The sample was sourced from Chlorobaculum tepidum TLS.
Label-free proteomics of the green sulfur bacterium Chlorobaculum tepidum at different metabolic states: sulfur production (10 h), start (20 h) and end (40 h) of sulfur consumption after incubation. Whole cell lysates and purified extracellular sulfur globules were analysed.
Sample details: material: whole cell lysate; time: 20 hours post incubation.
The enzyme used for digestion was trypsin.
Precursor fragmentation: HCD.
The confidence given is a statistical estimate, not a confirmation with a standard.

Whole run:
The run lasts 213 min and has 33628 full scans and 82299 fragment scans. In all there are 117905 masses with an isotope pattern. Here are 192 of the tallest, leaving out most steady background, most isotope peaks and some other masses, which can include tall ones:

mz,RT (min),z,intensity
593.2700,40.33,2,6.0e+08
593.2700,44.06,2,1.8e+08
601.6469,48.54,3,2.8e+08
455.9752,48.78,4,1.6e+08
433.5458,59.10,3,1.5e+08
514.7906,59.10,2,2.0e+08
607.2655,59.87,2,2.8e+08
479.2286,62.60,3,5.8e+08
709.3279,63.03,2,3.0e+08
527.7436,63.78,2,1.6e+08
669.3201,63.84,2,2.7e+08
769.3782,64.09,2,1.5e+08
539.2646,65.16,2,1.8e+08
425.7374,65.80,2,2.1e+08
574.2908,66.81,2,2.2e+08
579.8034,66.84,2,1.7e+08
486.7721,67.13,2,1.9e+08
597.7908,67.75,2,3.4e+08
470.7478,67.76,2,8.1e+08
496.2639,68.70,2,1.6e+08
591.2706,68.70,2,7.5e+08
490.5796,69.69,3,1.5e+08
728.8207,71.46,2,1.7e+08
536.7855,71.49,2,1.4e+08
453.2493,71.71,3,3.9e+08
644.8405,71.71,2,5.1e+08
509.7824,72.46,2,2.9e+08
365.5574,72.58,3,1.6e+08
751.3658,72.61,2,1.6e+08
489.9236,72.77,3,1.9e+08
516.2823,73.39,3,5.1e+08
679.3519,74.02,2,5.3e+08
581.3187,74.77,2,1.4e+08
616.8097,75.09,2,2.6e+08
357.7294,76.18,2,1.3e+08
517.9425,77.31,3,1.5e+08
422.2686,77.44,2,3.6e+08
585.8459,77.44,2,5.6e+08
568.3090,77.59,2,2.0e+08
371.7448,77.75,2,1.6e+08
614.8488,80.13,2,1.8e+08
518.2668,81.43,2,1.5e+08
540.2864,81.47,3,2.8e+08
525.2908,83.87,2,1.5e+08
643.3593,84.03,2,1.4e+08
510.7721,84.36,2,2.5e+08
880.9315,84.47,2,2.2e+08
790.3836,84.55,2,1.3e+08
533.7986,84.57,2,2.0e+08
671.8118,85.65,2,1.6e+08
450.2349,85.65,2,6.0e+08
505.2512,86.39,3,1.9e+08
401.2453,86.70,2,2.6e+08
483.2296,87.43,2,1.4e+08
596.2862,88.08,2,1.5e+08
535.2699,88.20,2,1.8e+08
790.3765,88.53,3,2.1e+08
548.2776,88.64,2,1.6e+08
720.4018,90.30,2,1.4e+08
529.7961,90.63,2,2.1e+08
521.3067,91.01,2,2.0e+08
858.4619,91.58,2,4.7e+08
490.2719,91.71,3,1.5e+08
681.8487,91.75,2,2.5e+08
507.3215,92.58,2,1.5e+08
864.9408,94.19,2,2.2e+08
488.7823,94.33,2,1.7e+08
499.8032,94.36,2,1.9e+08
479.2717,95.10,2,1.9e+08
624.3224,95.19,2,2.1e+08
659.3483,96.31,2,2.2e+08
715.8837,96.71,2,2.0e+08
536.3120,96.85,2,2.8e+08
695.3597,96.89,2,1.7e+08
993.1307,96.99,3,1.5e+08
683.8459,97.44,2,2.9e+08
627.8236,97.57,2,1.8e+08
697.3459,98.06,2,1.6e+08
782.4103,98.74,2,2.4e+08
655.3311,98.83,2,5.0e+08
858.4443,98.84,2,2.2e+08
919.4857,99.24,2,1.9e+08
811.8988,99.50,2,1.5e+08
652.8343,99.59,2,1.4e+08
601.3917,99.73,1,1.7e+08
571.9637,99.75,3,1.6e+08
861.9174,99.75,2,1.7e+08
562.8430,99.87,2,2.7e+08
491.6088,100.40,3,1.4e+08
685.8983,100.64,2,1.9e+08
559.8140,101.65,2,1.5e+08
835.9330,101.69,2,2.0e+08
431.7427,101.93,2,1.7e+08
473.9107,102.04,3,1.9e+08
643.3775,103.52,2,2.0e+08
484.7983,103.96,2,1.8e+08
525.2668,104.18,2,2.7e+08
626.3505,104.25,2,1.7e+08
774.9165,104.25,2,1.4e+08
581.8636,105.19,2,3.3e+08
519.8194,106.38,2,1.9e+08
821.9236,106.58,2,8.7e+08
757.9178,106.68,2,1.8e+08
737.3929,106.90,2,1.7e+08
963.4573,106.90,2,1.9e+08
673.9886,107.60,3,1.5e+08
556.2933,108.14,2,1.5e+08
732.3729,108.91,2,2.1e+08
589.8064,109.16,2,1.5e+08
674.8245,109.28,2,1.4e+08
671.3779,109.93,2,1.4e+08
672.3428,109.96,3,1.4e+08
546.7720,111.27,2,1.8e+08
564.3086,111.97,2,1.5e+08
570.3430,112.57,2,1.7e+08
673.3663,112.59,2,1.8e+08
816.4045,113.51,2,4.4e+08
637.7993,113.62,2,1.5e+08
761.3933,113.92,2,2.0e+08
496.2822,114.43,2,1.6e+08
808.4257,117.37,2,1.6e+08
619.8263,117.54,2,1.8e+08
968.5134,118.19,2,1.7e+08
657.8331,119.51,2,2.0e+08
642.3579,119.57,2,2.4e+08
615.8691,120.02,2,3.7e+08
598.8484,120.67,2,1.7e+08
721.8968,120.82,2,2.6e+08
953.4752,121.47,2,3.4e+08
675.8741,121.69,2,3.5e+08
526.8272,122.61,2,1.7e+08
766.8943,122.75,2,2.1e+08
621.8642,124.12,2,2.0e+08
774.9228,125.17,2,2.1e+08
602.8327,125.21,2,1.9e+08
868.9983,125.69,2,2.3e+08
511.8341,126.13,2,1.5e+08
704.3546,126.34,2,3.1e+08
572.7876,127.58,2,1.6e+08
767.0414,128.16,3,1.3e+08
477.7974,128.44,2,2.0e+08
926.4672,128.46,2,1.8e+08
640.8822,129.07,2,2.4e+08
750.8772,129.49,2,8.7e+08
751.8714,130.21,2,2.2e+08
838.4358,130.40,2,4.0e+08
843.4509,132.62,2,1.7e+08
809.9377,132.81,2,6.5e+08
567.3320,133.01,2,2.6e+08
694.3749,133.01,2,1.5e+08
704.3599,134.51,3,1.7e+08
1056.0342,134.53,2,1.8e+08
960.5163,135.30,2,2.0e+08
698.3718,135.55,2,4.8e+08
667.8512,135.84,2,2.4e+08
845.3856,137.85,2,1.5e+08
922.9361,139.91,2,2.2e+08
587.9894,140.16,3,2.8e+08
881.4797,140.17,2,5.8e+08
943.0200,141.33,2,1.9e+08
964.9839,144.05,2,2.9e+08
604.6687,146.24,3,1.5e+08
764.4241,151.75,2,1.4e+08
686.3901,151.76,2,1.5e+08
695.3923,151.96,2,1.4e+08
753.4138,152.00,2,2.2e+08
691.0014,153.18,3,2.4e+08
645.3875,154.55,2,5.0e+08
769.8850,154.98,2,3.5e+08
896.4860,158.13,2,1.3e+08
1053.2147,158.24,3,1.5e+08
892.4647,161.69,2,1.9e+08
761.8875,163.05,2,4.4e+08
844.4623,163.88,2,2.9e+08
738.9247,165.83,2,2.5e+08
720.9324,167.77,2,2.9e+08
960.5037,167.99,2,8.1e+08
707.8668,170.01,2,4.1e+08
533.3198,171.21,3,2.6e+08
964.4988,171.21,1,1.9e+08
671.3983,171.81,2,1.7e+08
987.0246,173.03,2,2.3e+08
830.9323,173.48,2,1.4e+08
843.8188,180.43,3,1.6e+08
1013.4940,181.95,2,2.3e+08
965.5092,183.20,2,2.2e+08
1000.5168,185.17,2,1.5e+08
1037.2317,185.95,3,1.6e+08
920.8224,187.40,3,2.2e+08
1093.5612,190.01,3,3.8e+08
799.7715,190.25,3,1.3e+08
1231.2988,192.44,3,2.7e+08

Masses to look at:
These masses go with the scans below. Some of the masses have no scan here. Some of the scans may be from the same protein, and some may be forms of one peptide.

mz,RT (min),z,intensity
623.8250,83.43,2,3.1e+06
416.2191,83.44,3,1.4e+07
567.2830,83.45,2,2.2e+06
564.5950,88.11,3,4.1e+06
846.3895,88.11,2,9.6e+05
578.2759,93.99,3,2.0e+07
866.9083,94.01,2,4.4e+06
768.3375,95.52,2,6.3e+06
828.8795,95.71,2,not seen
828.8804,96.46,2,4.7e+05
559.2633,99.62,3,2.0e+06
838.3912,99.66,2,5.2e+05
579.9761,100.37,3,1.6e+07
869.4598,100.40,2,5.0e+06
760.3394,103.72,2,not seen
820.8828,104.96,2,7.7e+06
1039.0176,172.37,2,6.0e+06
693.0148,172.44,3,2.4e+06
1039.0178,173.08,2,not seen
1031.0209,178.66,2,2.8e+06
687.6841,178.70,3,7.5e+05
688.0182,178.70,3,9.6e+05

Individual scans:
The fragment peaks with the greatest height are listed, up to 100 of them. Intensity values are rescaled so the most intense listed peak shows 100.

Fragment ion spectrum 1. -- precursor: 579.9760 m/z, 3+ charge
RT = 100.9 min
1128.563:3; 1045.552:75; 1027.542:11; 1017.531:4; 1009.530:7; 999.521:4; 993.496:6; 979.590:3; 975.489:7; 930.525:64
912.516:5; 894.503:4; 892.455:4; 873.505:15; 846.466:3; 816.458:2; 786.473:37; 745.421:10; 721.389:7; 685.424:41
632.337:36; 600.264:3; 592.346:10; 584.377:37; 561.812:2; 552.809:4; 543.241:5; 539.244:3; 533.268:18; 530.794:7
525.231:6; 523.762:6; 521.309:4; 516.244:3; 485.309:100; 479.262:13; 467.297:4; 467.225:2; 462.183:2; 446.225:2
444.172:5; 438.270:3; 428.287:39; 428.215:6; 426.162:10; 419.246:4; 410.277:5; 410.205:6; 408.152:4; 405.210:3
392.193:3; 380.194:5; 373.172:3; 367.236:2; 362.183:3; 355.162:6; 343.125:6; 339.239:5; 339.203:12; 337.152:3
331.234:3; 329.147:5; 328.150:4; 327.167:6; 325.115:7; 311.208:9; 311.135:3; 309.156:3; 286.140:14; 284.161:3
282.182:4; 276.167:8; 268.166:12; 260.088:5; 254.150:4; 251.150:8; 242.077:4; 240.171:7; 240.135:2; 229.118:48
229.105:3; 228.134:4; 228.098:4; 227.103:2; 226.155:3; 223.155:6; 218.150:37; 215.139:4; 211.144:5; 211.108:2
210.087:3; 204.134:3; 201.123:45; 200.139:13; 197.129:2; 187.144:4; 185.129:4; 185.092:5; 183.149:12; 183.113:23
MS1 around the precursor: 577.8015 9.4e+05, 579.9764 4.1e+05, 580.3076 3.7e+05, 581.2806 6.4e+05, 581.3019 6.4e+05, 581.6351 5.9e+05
Ions assigned:
* 276.167 = y2
* 405.210 = y3
* 533.268 = y4
* 632.337 = y5
* 745.421 = y6
* 846.466 = y7
* 1017.531 = y10
* 251.150 = b2
* 380.194 = b3
* 479.262 = b4
* 240.135 = b4++
* 592.346 = b5
* 721.389 = b6
* 892.455 = b9
* 993.496 = b10
* 516.244 = y4-NH3
* 999.521 = y10-H2O
* 1128.563 = y11-H2O
* 362.183 = b3-H2O
* 975.489 = b10-H2O
* 223.155 = a2
Match: HIEVIEGGGTIVQETR
Posterior probability: 98%
Other contenders: none

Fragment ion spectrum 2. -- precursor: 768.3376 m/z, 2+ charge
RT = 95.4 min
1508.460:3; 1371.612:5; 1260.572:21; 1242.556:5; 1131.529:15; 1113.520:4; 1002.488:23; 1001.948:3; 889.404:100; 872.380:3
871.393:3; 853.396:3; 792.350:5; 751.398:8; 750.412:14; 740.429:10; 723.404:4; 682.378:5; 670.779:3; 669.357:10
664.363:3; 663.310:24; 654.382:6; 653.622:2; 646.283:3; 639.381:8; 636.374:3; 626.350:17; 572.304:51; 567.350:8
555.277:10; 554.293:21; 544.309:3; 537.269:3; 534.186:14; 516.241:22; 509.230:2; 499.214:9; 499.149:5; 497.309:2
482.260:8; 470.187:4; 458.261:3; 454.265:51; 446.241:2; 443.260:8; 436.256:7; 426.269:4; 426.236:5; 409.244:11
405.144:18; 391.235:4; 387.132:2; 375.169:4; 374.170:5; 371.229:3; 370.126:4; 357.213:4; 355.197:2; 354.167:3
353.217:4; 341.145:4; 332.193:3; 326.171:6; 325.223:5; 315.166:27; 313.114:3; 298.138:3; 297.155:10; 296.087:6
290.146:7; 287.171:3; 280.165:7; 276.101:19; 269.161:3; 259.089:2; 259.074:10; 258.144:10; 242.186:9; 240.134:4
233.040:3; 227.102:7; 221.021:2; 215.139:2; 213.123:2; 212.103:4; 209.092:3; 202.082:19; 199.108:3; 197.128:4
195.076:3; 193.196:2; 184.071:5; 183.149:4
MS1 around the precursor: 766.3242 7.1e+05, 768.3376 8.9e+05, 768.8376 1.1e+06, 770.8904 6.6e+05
Ions assigned:
* 290.146 = y2
* 516.241 = y4
* 663.310 = y5
* 792.350 = y6
* 889.404 = y7
* 1002.488 = y8
* 1131.529 = y9
* 1260.572 = y10
* 276.101 = b2
* 405.144 = b3
* 534.186 = b4
* 499.214 = y4-NH3
* 646.283 = y5-NH3
* 871.393 = y7-H2O
* 872.380 = y7-NH3
* 1113.520 = y9-H2O
* 1242.556 = y10-H2O
* 1371.612 = y11-NH3
* 212.103 = b2-CH4SO
* 259.074 = b2-NH3
* 341.145 = b3-CH4SO
* 387.132 = b3-H2O
* 470.187 = b4-CH4SO
* 374.170 = internal PEF
Match: M[Oxidation]QEELPEFPEDR
Posterior probability: 99%
Other contenders: none

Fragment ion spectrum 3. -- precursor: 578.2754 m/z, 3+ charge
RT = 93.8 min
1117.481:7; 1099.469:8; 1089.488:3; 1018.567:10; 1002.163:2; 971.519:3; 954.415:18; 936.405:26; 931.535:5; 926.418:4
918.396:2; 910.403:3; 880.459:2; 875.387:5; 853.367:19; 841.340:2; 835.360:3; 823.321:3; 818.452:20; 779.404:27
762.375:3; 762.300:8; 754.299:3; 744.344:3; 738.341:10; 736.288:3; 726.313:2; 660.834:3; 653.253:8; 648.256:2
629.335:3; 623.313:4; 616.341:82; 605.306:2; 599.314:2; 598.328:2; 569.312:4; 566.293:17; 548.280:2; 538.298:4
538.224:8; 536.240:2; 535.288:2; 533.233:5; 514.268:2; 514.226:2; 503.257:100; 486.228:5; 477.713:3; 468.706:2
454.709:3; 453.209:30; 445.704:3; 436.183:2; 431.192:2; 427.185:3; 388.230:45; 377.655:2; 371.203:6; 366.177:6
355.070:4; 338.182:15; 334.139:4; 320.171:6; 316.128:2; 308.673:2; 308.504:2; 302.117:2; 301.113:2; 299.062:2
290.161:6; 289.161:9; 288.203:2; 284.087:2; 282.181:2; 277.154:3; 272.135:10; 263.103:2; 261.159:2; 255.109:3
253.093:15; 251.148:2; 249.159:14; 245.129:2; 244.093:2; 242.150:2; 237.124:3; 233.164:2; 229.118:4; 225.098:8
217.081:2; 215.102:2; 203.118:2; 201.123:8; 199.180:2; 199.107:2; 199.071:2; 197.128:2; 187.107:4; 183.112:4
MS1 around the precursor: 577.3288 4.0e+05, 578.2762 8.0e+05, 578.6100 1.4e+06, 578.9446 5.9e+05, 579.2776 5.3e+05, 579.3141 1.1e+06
Ions assigned:
* 289.161 = y2
* 388.230 = y3
* 503.257 = y4
* 616.341 = y5
* 308.673 = y5++
* 779.404 = y6
* 880.459 = y7
* 201.123 = b2
* 338.182 = b3
* 453.209 = b4
* 566.293 = b5
* 623.313 = b6
* 738.341 = b7
* 853.367 = b8
* 427.185 = b8++
* 954.415 = b9
* 477.713 = b9++
* 1117.481 = b10
* 272.135 = y2-NH3
* 371.203 = y3-NH3
* 486.228 = y4-NH3
* 598.328 = y5-H2O
* 599.314 = y5-NH3
* 762.375 = y6-NH3
* 183.112 = b2-H2O
* 320.171 = b3-H2O
* 548.280 = b5-H2O
* 605.306 = b6-H2O
* 835.360 = b8-H2O
* 936.405 = b9-H2O
* 468.706 = b9-H2O++
* 1099.469 = b10-H2O
* 538.298 = a5
* 926.418 = a9
* 1089.488 = a10
* 187.107 = internal DV-CO
* 199.071 = internal DT-H2O
* 215.102 = internal DV
* 217.081 = internal DT
* 225.098 = internal HD-CO
* 229.118 = internal DI
* 249.159 = internal YI-CO
* 251.148 = internal IH
* 253.093 = internal HD
* 277.154 = internal YI
* 366.177 = internal IHD
Match: SIHDIGDDTYIDVNR
Posterior probability: 99%
Other contenders: none

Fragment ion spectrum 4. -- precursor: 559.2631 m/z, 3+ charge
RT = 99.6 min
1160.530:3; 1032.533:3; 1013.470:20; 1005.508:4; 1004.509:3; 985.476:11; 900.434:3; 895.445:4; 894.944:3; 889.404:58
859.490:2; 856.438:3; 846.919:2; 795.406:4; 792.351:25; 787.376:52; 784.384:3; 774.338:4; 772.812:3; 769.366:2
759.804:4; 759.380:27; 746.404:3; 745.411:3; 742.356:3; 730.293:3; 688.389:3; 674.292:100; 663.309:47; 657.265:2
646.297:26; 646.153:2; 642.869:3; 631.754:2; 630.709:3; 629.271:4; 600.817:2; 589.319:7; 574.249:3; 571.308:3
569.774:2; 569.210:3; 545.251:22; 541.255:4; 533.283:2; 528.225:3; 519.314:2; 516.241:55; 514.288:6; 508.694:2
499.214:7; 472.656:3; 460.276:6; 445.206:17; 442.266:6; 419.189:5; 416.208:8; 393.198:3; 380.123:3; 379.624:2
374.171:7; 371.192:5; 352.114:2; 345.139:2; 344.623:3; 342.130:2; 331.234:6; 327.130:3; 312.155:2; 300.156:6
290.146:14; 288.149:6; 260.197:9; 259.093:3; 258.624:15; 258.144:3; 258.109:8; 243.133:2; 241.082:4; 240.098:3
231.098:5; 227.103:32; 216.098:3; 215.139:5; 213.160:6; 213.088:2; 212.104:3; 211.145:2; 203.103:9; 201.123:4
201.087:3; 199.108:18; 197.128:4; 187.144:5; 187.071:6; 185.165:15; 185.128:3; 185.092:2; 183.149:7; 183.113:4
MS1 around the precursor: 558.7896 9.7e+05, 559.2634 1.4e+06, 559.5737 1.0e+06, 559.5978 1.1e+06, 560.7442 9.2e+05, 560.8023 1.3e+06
Against scan 2, the neutral mass is about 140.11 Da heavier. Shared peaks include that scan's y2, y4, y5, y6 and y7. Shifted by that mass: scan 2's b2 to 416.208 (b3 here), b3 to 545.251 (b4 here), b4 to 674.292 (b5 here).
Ions assigned:
* 290.146 = y2
* 419.189 = y3
* 516.241 = y4
* 258.624 = y4++
* 663.309 = y5
* 792.351 = y6
* 889.404 = y7
* 445.206 = y7++
* 288.149 = b2
* 416.208 = b3
* 545.251 = b4
* 674.292 = b5
* 787.376 = b6
* 1013.470 = b8
* 1160.530 = b9
* 499.214 = y4-NH3
* 774.338 = y6-H2O
* 528.225 = b4-NH3
* 657.265 = b5-NH3
* 769.366 = b6-H2O
* 646.297 = a5
* 759.380 = a6
* 985.476 = a8
* 183.149 = internal LP-CO
* 199.108 = internal PE-CO
* 211.145 = internal LP
* 215.139 = internal EL-CO
* 227.103 = internal PE
* 231.098 = internal EE-CO
* 240.098 = internal QE-H2O
* 241.082 = internal EE-H2O
* 243.133 = internal EL
* 258.109 = internal QE
* 259.093 = internal EE
* 342.130 = internal PED
* 374.171 = internal PEF
Match: RMQEELPEFPEDR
Posterior probability: 99%
Other contenders: none

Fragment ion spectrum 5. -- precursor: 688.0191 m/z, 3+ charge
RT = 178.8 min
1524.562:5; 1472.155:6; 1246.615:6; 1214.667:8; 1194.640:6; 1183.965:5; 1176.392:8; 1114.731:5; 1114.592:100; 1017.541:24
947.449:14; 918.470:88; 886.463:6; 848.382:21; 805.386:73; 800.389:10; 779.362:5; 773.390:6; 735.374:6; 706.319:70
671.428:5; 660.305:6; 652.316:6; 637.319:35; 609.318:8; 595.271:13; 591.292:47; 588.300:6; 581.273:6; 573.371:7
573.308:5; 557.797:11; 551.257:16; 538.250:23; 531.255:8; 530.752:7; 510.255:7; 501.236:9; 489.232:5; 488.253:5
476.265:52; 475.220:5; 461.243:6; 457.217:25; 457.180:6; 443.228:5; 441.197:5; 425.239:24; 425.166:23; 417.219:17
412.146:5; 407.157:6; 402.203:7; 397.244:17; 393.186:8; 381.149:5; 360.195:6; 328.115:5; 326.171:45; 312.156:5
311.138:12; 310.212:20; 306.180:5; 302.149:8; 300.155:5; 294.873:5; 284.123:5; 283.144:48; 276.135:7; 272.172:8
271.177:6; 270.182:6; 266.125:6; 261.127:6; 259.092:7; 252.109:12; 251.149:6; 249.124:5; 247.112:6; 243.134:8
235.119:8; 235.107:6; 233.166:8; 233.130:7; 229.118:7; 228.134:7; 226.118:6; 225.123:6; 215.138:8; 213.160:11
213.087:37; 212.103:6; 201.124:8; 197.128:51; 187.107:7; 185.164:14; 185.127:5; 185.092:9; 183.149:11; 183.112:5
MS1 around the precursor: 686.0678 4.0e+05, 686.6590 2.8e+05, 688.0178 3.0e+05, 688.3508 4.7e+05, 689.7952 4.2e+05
Ions assigned:
* 476.265 = y4
* 591.292 = y5
* 706.319 = y6
* 805.386 = y7
* 918.470 = y8
* 1017.541 = y9
* 1114.592 = y10
* 557.797 = y10++
* 311.138 = b2
* 848.382 = b7
* 947.449 = b8
* 271.177 = y2-NH3
* 283.144 = a2
* 185.092 = internal PD-CO
* 185.164 = internal LV-CO
* 197.128 = internal VP
* 201.124 = internal DL-CO
* 213.087 = internal PD
* 213.160 = internal LV
* 229.118 = internal DL
* 310.212 = internal LVP
* 326.171 = internal PDL
* 328.115 = internal DPD
* 425.166 = internal PDPD
* 425.239 = internal PDLV
* 441.197 = internal DPDL
* 538.250 = internal PDPDL
* 637.319 = internal PDPDLV
Match: YFPDPDLVPVLVDDGMIR at M+1
Posterior probability: 99%
Other contenders: none

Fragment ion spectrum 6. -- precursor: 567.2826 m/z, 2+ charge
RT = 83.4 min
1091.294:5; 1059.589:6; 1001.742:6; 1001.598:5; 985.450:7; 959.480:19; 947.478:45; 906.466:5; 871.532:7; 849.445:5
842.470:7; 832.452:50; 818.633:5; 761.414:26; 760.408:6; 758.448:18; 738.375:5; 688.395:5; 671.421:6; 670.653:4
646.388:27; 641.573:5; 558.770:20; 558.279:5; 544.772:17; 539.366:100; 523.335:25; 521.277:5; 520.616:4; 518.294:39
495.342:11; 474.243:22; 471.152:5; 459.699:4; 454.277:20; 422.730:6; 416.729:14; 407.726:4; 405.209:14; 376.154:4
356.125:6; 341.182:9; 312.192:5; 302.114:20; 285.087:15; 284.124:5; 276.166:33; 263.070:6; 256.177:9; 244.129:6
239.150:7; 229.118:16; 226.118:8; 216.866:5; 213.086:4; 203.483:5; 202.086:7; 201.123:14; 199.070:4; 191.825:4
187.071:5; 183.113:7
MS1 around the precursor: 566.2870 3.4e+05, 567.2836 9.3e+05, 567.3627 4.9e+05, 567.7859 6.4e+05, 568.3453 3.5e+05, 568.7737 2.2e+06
Ions assigned:
* 276.166 = y2
* 405.209 = y3
* 518.294 = y4
* 646.388 = y5
* 761.414 = y6
* 832.452 = y7
* 416.729 = y7++
* 947.478 = y8
* 474.243 = y8++
* 302.114 = b2
* 407.726 = y7-H2O++
* 558.279 = parent-H2O++
* 558.770 = parent-NH3++
* 187.071 = internal DA
* 244.129 = internal DK
Match: WDADKLETR
Posterior probability: 99%
Other contenders: none

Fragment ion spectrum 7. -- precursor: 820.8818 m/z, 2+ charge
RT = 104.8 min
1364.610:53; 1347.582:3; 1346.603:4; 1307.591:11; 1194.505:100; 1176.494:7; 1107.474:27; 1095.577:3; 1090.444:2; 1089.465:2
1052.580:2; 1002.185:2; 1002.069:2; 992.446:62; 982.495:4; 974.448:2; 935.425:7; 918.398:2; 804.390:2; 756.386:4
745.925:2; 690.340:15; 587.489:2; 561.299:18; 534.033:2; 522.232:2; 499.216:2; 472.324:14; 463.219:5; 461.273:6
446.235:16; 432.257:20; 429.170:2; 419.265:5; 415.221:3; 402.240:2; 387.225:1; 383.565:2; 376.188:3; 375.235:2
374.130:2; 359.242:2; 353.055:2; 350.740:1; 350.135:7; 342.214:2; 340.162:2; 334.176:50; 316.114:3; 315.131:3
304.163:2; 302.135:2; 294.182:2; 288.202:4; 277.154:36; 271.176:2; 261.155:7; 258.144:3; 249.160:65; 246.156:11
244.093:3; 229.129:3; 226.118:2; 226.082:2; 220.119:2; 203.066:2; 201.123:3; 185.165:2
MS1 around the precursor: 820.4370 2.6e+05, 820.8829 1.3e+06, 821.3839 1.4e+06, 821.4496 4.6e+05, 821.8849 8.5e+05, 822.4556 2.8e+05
Ions assigned:
* 288.202 = y2
* 375.235 = y3
* 432.257 = y4
* 561.299 = y5
* 690.340 = y6
* 935.425 = y8
* 992.446 = y9
* 1107.474 = y10
* 1194.505 = y11
* 1307.591 = y12
* 1364.610 = y13
* 277.154 = b2
* 334.176 = b3
* 271.176 = y2-NH3
* 918.398 = y8-NH3
* 1089.465 = y10-H2O
* 1090.444 = y10-NH3
* 1176.494 = y11-H2O
* 1346.603 = y13-H2O
* 1347.582 = y13-NH3
* 249.160 = a2
* 201.123 = internal IS
* 203.066 = internal SD
* 258.144 = internal GIS
* 316.114 = internal EEG
* 374.130 = internal SDGN
Match: YLGISDGNMEEGSLR
Posterior probability: 99%
Other contenders: none

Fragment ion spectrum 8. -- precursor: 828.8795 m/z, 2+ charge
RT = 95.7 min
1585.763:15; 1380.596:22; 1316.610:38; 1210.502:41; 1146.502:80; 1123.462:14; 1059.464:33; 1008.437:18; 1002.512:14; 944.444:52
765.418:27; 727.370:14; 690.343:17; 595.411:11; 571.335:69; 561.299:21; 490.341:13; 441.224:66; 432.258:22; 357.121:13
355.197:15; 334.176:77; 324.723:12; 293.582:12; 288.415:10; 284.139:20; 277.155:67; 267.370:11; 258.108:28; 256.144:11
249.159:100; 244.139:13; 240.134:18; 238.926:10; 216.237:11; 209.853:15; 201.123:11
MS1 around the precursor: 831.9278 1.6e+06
Against scan 7, this peptide measures about 16.00 Da heavier. The peaks in common include scan 7's b2, b3, y4, y5 and y6. Moved by the same mass: scan 7's y9 to 1008.437, y10 to 1123.462, y11 to 1210.502, y13 to 1380.596.
Ions assigned:
* 432.258 = y4
* 561.299 = y5
* 690.343 = y6
* 1008.437 = y9
* 1123.462 = y10
* 1210.502 = y11
* 1380.596 = y13
* 277.155 = b2
* 334.176 = b3
* 944.444 = y9-CH4SO
* 1059.464 = y10-CH4SO
* 1146.502 = y11-CH4SO
* 1316.610 = y13-CH4SO
* 249.159 = a2
Match: YLGISDGNM[Oxidation]EEGSLR
Posterior probability: 99%
Other contenders: none

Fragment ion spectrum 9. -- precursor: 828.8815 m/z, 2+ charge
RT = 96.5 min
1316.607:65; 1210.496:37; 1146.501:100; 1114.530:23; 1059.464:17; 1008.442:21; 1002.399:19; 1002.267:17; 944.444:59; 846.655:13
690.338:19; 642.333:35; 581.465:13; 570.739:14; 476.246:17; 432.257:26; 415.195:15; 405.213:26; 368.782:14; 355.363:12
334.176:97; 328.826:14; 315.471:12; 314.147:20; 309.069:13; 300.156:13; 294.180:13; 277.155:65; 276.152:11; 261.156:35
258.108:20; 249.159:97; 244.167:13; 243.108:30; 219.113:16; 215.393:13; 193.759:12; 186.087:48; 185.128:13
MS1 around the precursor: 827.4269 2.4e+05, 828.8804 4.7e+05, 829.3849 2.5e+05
Same precursor as scan 8. Recurring here: that scan's b2, b3, y4, y6, y9 and y11.
Ions assigned:
* 432.257 = y4
* 690.338 = y6
* 1008.442 = y9
* 1210.496 = y11
* 277.155 = b2
* 334.176 = b3
* 944.444 = y9-CH4SO
* 1059.464 = y10-CH4SO
* 1146.501 = y11-CH4SO
* 1316.607 = y13-CH4SO
* 249.159 = a2
Match: YLGISDGNM[Oxidation]EEGSLR
Posterior probability: 90%
Other contenders: none

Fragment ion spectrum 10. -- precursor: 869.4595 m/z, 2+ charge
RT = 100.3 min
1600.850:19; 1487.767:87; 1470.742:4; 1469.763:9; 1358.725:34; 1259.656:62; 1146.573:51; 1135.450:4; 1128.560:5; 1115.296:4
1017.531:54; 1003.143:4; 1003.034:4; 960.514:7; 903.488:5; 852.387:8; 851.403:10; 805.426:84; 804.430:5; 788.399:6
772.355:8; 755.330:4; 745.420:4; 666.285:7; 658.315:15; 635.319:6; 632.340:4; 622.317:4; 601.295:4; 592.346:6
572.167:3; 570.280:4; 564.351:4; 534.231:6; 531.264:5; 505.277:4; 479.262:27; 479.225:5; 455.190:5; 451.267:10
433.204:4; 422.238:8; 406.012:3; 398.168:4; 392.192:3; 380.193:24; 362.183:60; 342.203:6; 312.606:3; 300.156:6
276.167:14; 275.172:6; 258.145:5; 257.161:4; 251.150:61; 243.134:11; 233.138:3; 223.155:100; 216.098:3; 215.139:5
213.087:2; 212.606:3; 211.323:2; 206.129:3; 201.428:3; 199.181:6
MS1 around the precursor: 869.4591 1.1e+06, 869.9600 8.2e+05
The same neutral mass as scan 1, at another charge. Shared peaks include scan 1's b2, b3, b4, b5, y2, y5, y6 and y10.
Ions assigned:
* 276.167 = y2
* 632.340 = y5
* 745.420 = y6
* 903.488 = y8
* 960.514 = y9
* 1017.531 = y10
* 1146.573 = y11
* 1259.656 = y12
* 1358.725 = y13
* 1487.767 = y14
* 1600.850 = y15
* 251.150 = b2
* 380.193 = b3
* 479.262 = b4
* 592.346 = b5
* 1128.560 = y11-H2O
* 1469.763 = y14-H2O
* 1470.742 = y14-NH3
* 233.138 = b2-H2O
* 362.183 = b3-H2O
* 223.155 = a2
* 451.267 = a4
* 564.351 = a5
* 215.139 = internal TI
* 216.098 = internal GGT
* 243.134 = internal IE
* 300.156 = internal IEG
* 342.203 = internal IEV
Match: HIEVIEGGGTIVQETR
Posterior probability: 99%
Other contenders: none

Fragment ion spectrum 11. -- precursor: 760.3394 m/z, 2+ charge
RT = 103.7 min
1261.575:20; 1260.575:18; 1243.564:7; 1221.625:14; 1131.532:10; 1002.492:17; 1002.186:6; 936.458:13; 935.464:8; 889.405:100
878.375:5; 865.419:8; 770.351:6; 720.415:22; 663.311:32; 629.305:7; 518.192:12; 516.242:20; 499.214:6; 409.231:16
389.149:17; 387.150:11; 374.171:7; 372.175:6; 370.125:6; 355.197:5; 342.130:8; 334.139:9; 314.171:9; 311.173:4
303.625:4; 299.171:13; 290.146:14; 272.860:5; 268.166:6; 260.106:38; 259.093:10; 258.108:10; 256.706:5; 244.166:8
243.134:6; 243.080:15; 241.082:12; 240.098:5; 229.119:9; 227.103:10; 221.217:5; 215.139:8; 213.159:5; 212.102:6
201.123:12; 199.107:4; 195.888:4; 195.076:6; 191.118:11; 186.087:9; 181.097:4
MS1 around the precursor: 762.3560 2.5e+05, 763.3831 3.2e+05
Against scan 2, the neutral mass is about 16.00 Da lighter. The peaks in common include scan 2's y2, y4, y5, y7, y8, y9 and y10. Moved by the same mass: scan 2's b2 to 260.106, b3 to 389.149, b4 to 518.192.
Ions assigned:
* 290.146 = y2
* 516.242 = y4
* 663.311 = y5
* 889.405 = y7
* 1002.492 = y8
* 1131.532 = y9
* 1260.575 = y10
* 260.106 = b2
* 389.149 = b3
* 518.192 = b4
* 499.214 = y4-NH3
* 243.080 = b2-NH3
* 199.107 = internal PE-CO
* 215.139 = internal EL-CO
* 227.103 = internal PE
* 240.098 = internal QE-H2O
* 241.082 = internal EE-H2O
* 243.134 = internal EL
* 258.108 = internal QE
* 259.093 = internal EE
* 342.130 = internal PED
* 372.175 = internal EEL
* 374.171 = internal PEF
* 387.150 = internal QEE
* 1261.575 = y10 isotope
Match: MQEELPEFPEDR
Posterior probability: 99%
Other contenders: none

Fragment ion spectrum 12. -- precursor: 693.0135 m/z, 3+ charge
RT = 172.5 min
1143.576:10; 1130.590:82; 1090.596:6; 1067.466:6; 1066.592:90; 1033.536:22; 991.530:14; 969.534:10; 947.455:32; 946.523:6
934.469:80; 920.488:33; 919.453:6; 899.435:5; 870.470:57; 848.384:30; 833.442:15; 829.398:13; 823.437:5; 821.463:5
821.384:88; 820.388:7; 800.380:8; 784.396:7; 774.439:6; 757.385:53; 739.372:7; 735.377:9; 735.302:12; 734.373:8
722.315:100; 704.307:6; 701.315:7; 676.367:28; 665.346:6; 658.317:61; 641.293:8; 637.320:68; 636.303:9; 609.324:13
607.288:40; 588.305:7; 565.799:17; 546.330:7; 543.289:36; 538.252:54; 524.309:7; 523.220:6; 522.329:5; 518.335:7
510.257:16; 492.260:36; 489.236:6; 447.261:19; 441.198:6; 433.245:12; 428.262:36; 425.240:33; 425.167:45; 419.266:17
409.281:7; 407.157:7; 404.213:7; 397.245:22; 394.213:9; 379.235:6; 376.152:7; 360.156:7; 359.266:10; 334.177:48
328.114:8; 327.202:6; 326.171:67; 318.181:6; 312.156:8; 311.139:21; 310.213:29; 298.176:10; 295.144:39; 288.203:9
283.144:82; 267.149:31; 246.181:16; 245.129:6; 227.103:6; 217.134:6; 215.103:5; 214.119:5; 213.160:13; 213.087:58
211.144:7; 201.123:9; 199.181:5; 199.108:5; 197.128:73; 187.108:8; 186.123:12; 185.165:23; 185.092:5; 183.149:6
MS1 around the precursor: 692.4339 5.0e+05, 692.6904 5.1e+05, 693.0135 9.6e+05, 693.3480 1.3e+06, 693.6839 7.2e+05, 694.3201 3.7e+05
Ions assigned:
* 288.203 = y2
* 492.260 = y4
* 607.288 = y5
* 722.315 = y6
* 821.384 = y7
* 934.469 = y8
* 1033.536 = y9
* 1130.590 = y10
* 565.799 = y10++
* 311.139 = b2
* 523.220 = b4
* 735.302 = b6
* 848.384 = b7
* 947.455 = b8
* 1143.576 = b10
* 428.262 = y4-CH4SO
* 543.289 = y5-CH4SO
* 295.144 = y5-H2O++
* 658.317 = y6-CH4SO
* 704.307 = y6-H2O
* 757.385 = y7-CH4SO
* 870.470 = y8-CH4SO
* 969.534 = y9-CH4SO
* 1066.592 = y10-CH4SO
* 283.144 = a2
* 820.388 = a7
* 919.453 = a8
* 310.213 = internal LVP
* 326.171 = internal PDL
* 328.114 = internal DPD
* 360.156 = internal FPD
* 409.281 = internal LVPV
* 425.167 = internal PDPD
* 425.240 = internal PDLV
* 441.198 = internal DPDL
* 524.309 = internal PVLVD
* 538.252 = internal PDPDL
* 637.320 = internal PDPDLV
Match: YFPDPDLVPVLVDDGM[Oxidation]IR
Posterior probability: 99%
Other contenders: none

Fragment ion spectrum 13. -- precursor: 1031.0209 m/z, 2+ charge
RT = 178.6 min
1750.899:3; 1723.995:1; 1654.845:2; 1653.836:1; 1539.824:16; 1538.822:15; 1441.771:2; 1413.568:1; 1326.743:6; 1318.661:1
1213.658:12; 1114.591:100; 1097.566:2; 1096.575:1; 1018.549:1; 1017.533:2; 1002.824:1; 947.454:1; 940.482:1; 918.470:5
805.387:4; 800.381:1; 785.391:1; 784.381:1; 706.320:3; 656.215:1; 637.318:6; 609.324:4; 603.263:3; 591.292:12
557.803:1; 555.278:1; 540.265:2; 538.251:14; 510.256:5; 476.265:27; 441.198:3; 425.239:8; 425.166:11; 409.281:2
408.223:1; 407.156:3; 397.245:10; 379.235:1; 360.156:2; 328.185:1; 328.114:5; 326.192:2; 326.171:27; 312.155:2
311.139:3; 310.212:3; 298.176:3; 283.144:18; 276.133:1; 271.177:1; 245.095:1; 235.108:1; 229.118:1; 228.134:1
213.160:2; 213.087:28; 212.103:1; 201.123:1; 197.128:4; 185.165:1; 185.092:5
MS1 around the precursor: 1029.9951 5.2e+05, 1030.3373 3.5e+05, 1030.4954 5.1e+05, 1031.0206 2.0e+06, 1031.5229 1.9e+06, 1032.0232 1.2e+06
Against scan 12, the neutral mass is about 15.99 Da lighter. Recurring here: that scan's b2 and b8. Shifted by that mass: that scan's y4 to 476.265, y5 to 591.292, y6 to 706.320, y7 to 805.387, y8 to 918.470.
Ions assigned:
* 476.265 = y4
* 591.292 = y5
* 706.320 = y6
* 805.387 = y7
* 918.470 = y8
* 1017.533 = y9
* 1114.591 = y10
* 557.803 = y10++
* 1213.658 = y11
* 1326.743 = y12
* 1441.771 = y13
* 1538.822 = y14
* 1653.836 = y15
* 1750.899 = y16
* 311.139 = b2
* 947.454 = b8
* 271.177 = y2-NH3
* 1096.575 = y10-H2O
* 1097.566 = y10-NH3
* 940.482 = y17-H2O++
* 283.144 = a2
* 185.092 = internal PD-CO
* 185.165 = internal LV-CO
* 197.128 = internal VP
* 201.123 = internal DL-CO
* 213.087 = internal PD
* 213.160 = internal LV
* 229.118 = internal DL
* 310.212 = internal LVP
* 326.171 = internal PDL
* 328.114 = internal DPD
* 328.185 = internal DLV
* 360.156 = internal FPD
* 409.281 = internal LVPV
* 425.166 = internal PDPD
* 425.239 = internal PDLV
* 441.198 = internal DPDL
* 538.251 = internal PDPDL
* 637.318 = internal PDPDLV
* 1539.824 = y14 isotope
* 1654.845 = y15 isotope
Match: YFPDPDLVPVLVDDGMIR
Posterior probability: 99%
Other contenders: none

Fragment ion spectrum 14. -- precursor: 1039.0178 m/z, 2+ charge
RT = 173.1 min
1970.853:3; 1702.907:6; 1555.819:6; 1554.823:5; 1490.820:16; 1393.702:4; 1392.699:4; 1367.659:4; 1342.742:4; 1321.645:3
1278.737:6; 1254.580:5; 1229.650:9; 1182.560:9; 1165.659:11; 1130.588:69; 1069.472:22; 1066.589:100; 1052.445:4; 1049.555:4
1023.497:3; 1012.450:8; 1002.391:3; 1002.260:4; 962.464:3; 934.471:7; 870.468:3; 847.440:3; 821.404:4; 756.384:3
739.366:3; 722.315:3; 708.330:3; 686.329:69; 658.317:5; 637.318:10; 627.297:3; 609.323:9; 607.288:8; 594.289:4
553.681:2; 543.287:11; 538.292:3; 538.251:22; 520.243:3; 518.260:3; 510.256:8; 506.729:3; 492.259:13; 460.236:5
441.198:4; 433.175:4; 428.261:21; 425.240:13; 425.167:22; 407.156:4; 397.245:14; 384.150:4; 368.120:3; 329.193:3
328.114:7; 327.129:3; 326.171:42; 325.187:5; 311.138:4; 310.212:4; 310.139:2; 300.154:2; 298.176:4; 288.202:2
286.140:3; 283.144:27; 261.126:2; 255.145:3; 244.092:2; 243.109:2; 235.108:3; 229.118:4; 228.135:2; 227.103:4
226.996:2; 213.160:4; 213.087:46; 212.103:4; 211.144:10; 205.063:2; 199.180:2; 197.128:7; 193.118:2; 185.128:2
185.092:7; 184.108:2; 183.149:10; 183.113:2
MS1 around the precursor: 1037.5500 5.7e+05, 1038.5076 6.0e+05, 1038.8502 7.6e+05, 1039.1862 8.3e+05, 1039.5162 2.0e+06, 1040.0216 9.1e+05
Same neutral mass as scan 12, at another charge. The peaks in common include that scan's b2, y2, y4, y5, y6, y8 and y10.
Ions assigned:
* 288.202 = y2
* 492.259 = y4
* 607.288 = y5
* 722.315 = y6
* 934.471 = y8
* 1130.588 = y10
* 1229.650 = y11
* 1342.742 = y12
* 1554.823 = y14
* 311.138 = b2
* 428.261 = y4-CH4SO
* 543.287 = y5-CH4SO
* 658.317 = y6-CH4SO
* 870.468 = y8-CH4SO
* 1066.589 = y10-CH4SO
* 1165.659 = y11-CH4SO
* 1278.737 = y12-CH4SO
* 1490.820 = y14-CH4SO
* 1702.907 = y16-CH4SO
* 283.144 = a2
* 1555.819 = y14 isotope
Match: YFPDPDLVPVLVDDGM[Oxidation]IR
Posterior probability: 99%
Other contenders: none
Apparently also in the isolation window: GDIM[Oxidation]LIDDHINLLGANPLIGPNDPEMGPR [z=3] - b3 286.140, y3 329.193, b4 433.175, y4 460.236, y6 686.329, y9 1012.450, y10 1069.472, y11 1182.560, y13 1392.699

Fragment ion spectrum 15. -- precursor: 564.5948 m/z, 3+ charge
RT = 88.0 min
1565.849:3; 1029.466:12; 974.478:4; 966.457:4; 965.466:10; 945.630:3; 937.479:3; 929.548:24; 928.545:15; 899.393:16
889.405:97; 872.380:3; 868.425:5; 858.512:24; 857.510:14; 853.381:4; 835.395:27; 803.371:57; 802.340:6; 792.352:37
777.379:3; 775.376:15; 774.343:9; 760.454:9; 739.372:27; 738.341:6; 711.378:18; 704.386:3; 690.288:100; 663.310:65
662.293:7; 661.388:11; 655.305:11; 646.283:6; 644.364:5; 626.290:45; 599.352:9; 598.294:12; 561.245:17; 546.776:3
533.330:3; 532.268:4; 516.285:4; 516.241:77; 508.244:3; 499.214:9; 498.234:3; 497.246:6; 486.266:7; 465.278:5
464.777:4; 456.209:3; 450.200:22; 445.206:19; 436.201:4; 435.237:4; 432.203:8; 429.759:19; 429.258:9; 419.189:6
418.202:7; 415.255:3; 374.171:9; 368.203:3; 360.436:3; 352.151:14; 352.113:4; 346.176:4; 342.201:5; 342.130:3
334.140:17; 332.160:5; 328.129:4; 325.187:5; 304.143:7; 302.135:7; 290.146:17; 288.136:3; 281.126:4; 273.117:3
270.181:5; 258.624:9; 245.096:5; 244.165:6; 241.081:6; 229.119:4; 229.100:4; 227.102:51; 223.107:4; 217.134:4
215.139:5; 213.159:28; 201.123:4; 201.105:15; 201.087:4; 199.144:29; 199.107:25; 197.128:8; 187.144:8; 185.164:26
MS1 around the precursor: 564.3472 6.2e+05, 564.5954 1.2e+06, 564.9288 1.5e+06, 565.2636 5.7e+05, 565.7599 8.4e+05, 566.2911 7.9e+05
Relative to scan 4, this peptide measures about 16.00 Da heavier. The peaks in common include scan 4's y2, y3, y4, y4++, y5, y6, y7 and y7++. Moved by the same mass: that scan's b2 to 304.143, b3 to 432.203, b4 to 561.245, b5 to 690.288, b6 to 803.371.
Ions assigned:
* 290.146 = y2
* 419.189 = y3
* 516.241 = y4
* 258.624 = y4++
* 663.310 = y5
* 332.160 = y5++
* 792.352 = y6
* 889.405 = y7
* 445.206 = y7++
* 304.143 = b2
* 432.203 = b3
* 561.245 = b4
* 281.126 = b4++
* 690.288 = b5
* 803.371 = b6
* 1029.466 = b8
* 273.117 = y2-NH3
* 498.234 = y4-H2O
* 499.214 = y4-NH3
* 646.283 = y5-NH3
* 774.343 = y6-H2O
* 872.380 = y7-NH3
* 436.201 = y7-H2O++
* 368.203 = b3-CH4SO
* 497.246 = b4-CH4SO
* 626.290 = b5-CH4SO
* 739.372 = b6-CH4SO
* 965.466 = b8-CH4SO
* 662.293 = a5
* 775.376 = a6
* 199.107 = internal PE-CO
* 227.102 = internal PE
* 342.130 = internal PED
* 374.171 = internal PEF
Match: RM[Oxidation]QEELPEFPEDR
Posterior probability: 99%
Other contenders: none
Apparently also in the isolation window: VVAPVQLTTAK [z=2] - b2 199.144, b3 270.181, y5 533.330, y6 661.388, y7 760.454, y8 857.510, y9 928.545

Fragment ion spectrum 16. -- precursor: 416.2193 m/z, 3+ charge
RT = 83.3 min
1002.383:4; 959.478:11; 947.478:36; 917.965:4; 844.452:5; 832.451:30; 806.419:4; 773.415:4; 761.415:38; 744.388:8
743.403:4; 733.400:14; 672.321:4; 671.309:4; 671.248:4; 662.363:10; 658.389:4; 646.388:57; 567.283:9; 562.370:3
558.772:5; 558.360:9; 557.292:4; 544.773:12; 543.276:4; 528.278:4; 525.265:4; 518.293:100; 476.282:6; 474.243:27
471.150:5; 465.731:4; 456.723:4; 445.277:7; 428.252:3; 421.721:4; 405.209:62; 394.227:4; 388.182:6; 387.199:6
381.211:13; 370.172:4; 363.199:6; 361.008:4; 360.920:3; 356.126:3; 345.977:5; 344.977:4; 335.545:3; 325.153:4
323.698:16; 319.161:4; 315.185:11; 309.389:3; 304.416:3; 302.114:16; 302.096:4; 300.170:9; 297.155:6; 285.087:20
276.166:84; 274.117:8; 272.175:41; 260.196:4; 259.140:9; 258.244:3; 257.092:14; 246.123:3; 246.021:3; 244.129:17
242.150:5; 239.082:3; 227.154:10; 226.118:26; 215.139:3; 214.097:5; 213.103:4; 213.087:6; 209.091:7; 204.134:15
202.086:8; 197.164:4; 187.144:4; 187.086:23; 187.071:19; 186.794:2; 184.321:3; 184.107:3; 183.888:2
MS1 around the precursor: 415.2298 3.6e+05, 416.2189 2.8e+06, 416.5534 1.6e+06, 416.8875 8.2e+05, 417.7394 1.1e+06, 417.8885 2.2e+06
Against scan 6, the neutral mass is about 113.09 Da heavier. The two peak together, so the shorter may have broken off the longer in the ion source. Recurring here: that scan's y2, y3, y4, y5, y6, y7, y8 and y8++.
Ions assigned:
* 276.166 = y2
* 405.209 = y3
* 518.293 = y4
* 646.388 = y5
* 323.698 = y5++
* 761.415 = y6
* 381.211 = y6++
* 832.451 = y7
* 947.478 = y8
* 474.243 = y8++
* 567.283 = y9++
* 300.170 = b2
* 421.721 = b7++
* 259.140 = y2-NH3
* 388.182 = y3-NH3
* 315.185 = y5-NH3++
* 743.403 = y6-H2O
* 744.388 = y6-NH3
* 465.731 = y8-NH3++
* 558.772 = y9-NH3++
* 272.175 = a2
* 387.199 = a3
* 187.071 = internal DA
* 244.129 = internal DK
* 274.117 = internal WD-CO
* 302.096 = internal DAD
* 302.114 = internal WD
* 428.252 = internal ADKL
Match: LWDADKLETR
Posterior probability: 99%
Other contenders: none

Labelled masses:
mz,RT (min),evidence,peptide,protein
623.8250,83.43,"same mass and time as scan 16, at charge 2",LWDADKLETR,gatB
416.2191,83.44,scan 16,LWDADKLETR,gatB
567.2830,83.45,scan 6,WDADKLETR,gatB
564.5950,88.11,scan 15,RM[Oxidation]QEELPEFPEDR,gatB
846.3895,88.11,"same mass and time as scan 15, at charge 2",RM[Oxidation]QEELPEFPEDR,gatB
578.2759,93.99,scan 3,SIHDIGDDTYIDVNR,gatB
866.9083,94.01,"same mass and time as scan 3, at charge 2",SIHDIGDDTYIDVNR,gatB
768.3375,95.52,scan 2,M[Oxidation]QEELPEFPEDR,gatB
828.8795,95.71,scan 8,YLGISDGNM[Oxidation]EEGSLR,gatB
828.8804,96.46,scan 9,YLGISDGNM[Oxidation]EEGSLR,gatB
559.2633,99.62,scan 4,RMQEELPEFPEDR,gatB
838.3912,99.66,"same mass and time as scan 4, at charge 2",RMQEELPEFPEDR,gatB
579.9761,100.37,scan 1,HIEVIEGGGTIVQETR,gatB
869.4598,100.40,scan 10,HIEVIEGGGTIVQETR,gatB
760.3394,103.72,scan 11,MQEELPEFPEDR,gatB
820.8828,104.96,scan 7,YLGISDGNMEEGSLR,gatB
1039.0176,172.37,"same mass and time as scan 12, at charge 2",YFPDPDLVPVLVDDGM[Oxidation]IR,gatB
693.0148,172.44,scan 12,YFPDPDLVPVLVDDGM[Oxidation]IR,gatB
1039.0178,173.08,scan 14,YFPDPDLVPVLVDDGM[Oxidation]IR,gatB
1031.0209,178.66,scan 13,YFPDPDLVPVLVDDGMIR,gatB
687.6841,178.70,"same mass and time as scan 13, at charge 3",YFPDPDLVPVLVDDGMIR,gatB
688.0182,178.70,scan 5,YFPDPDLVPVLVDDGMIR at M+1,gatB

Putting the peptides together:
- Scans 1, 2, 3, 4, 5, 6, 7, 8, 9, 10, 11, 12, 13, 14, 15 and 16: 8 peptides of Aspartyl/glutamyl-tRNA(Asn/Gln) amidotransferase subunit B (gatB, Q8KAE8). These scans cover residues 130-144, 177-191, 232-257 and 270-300 of its 475 residues.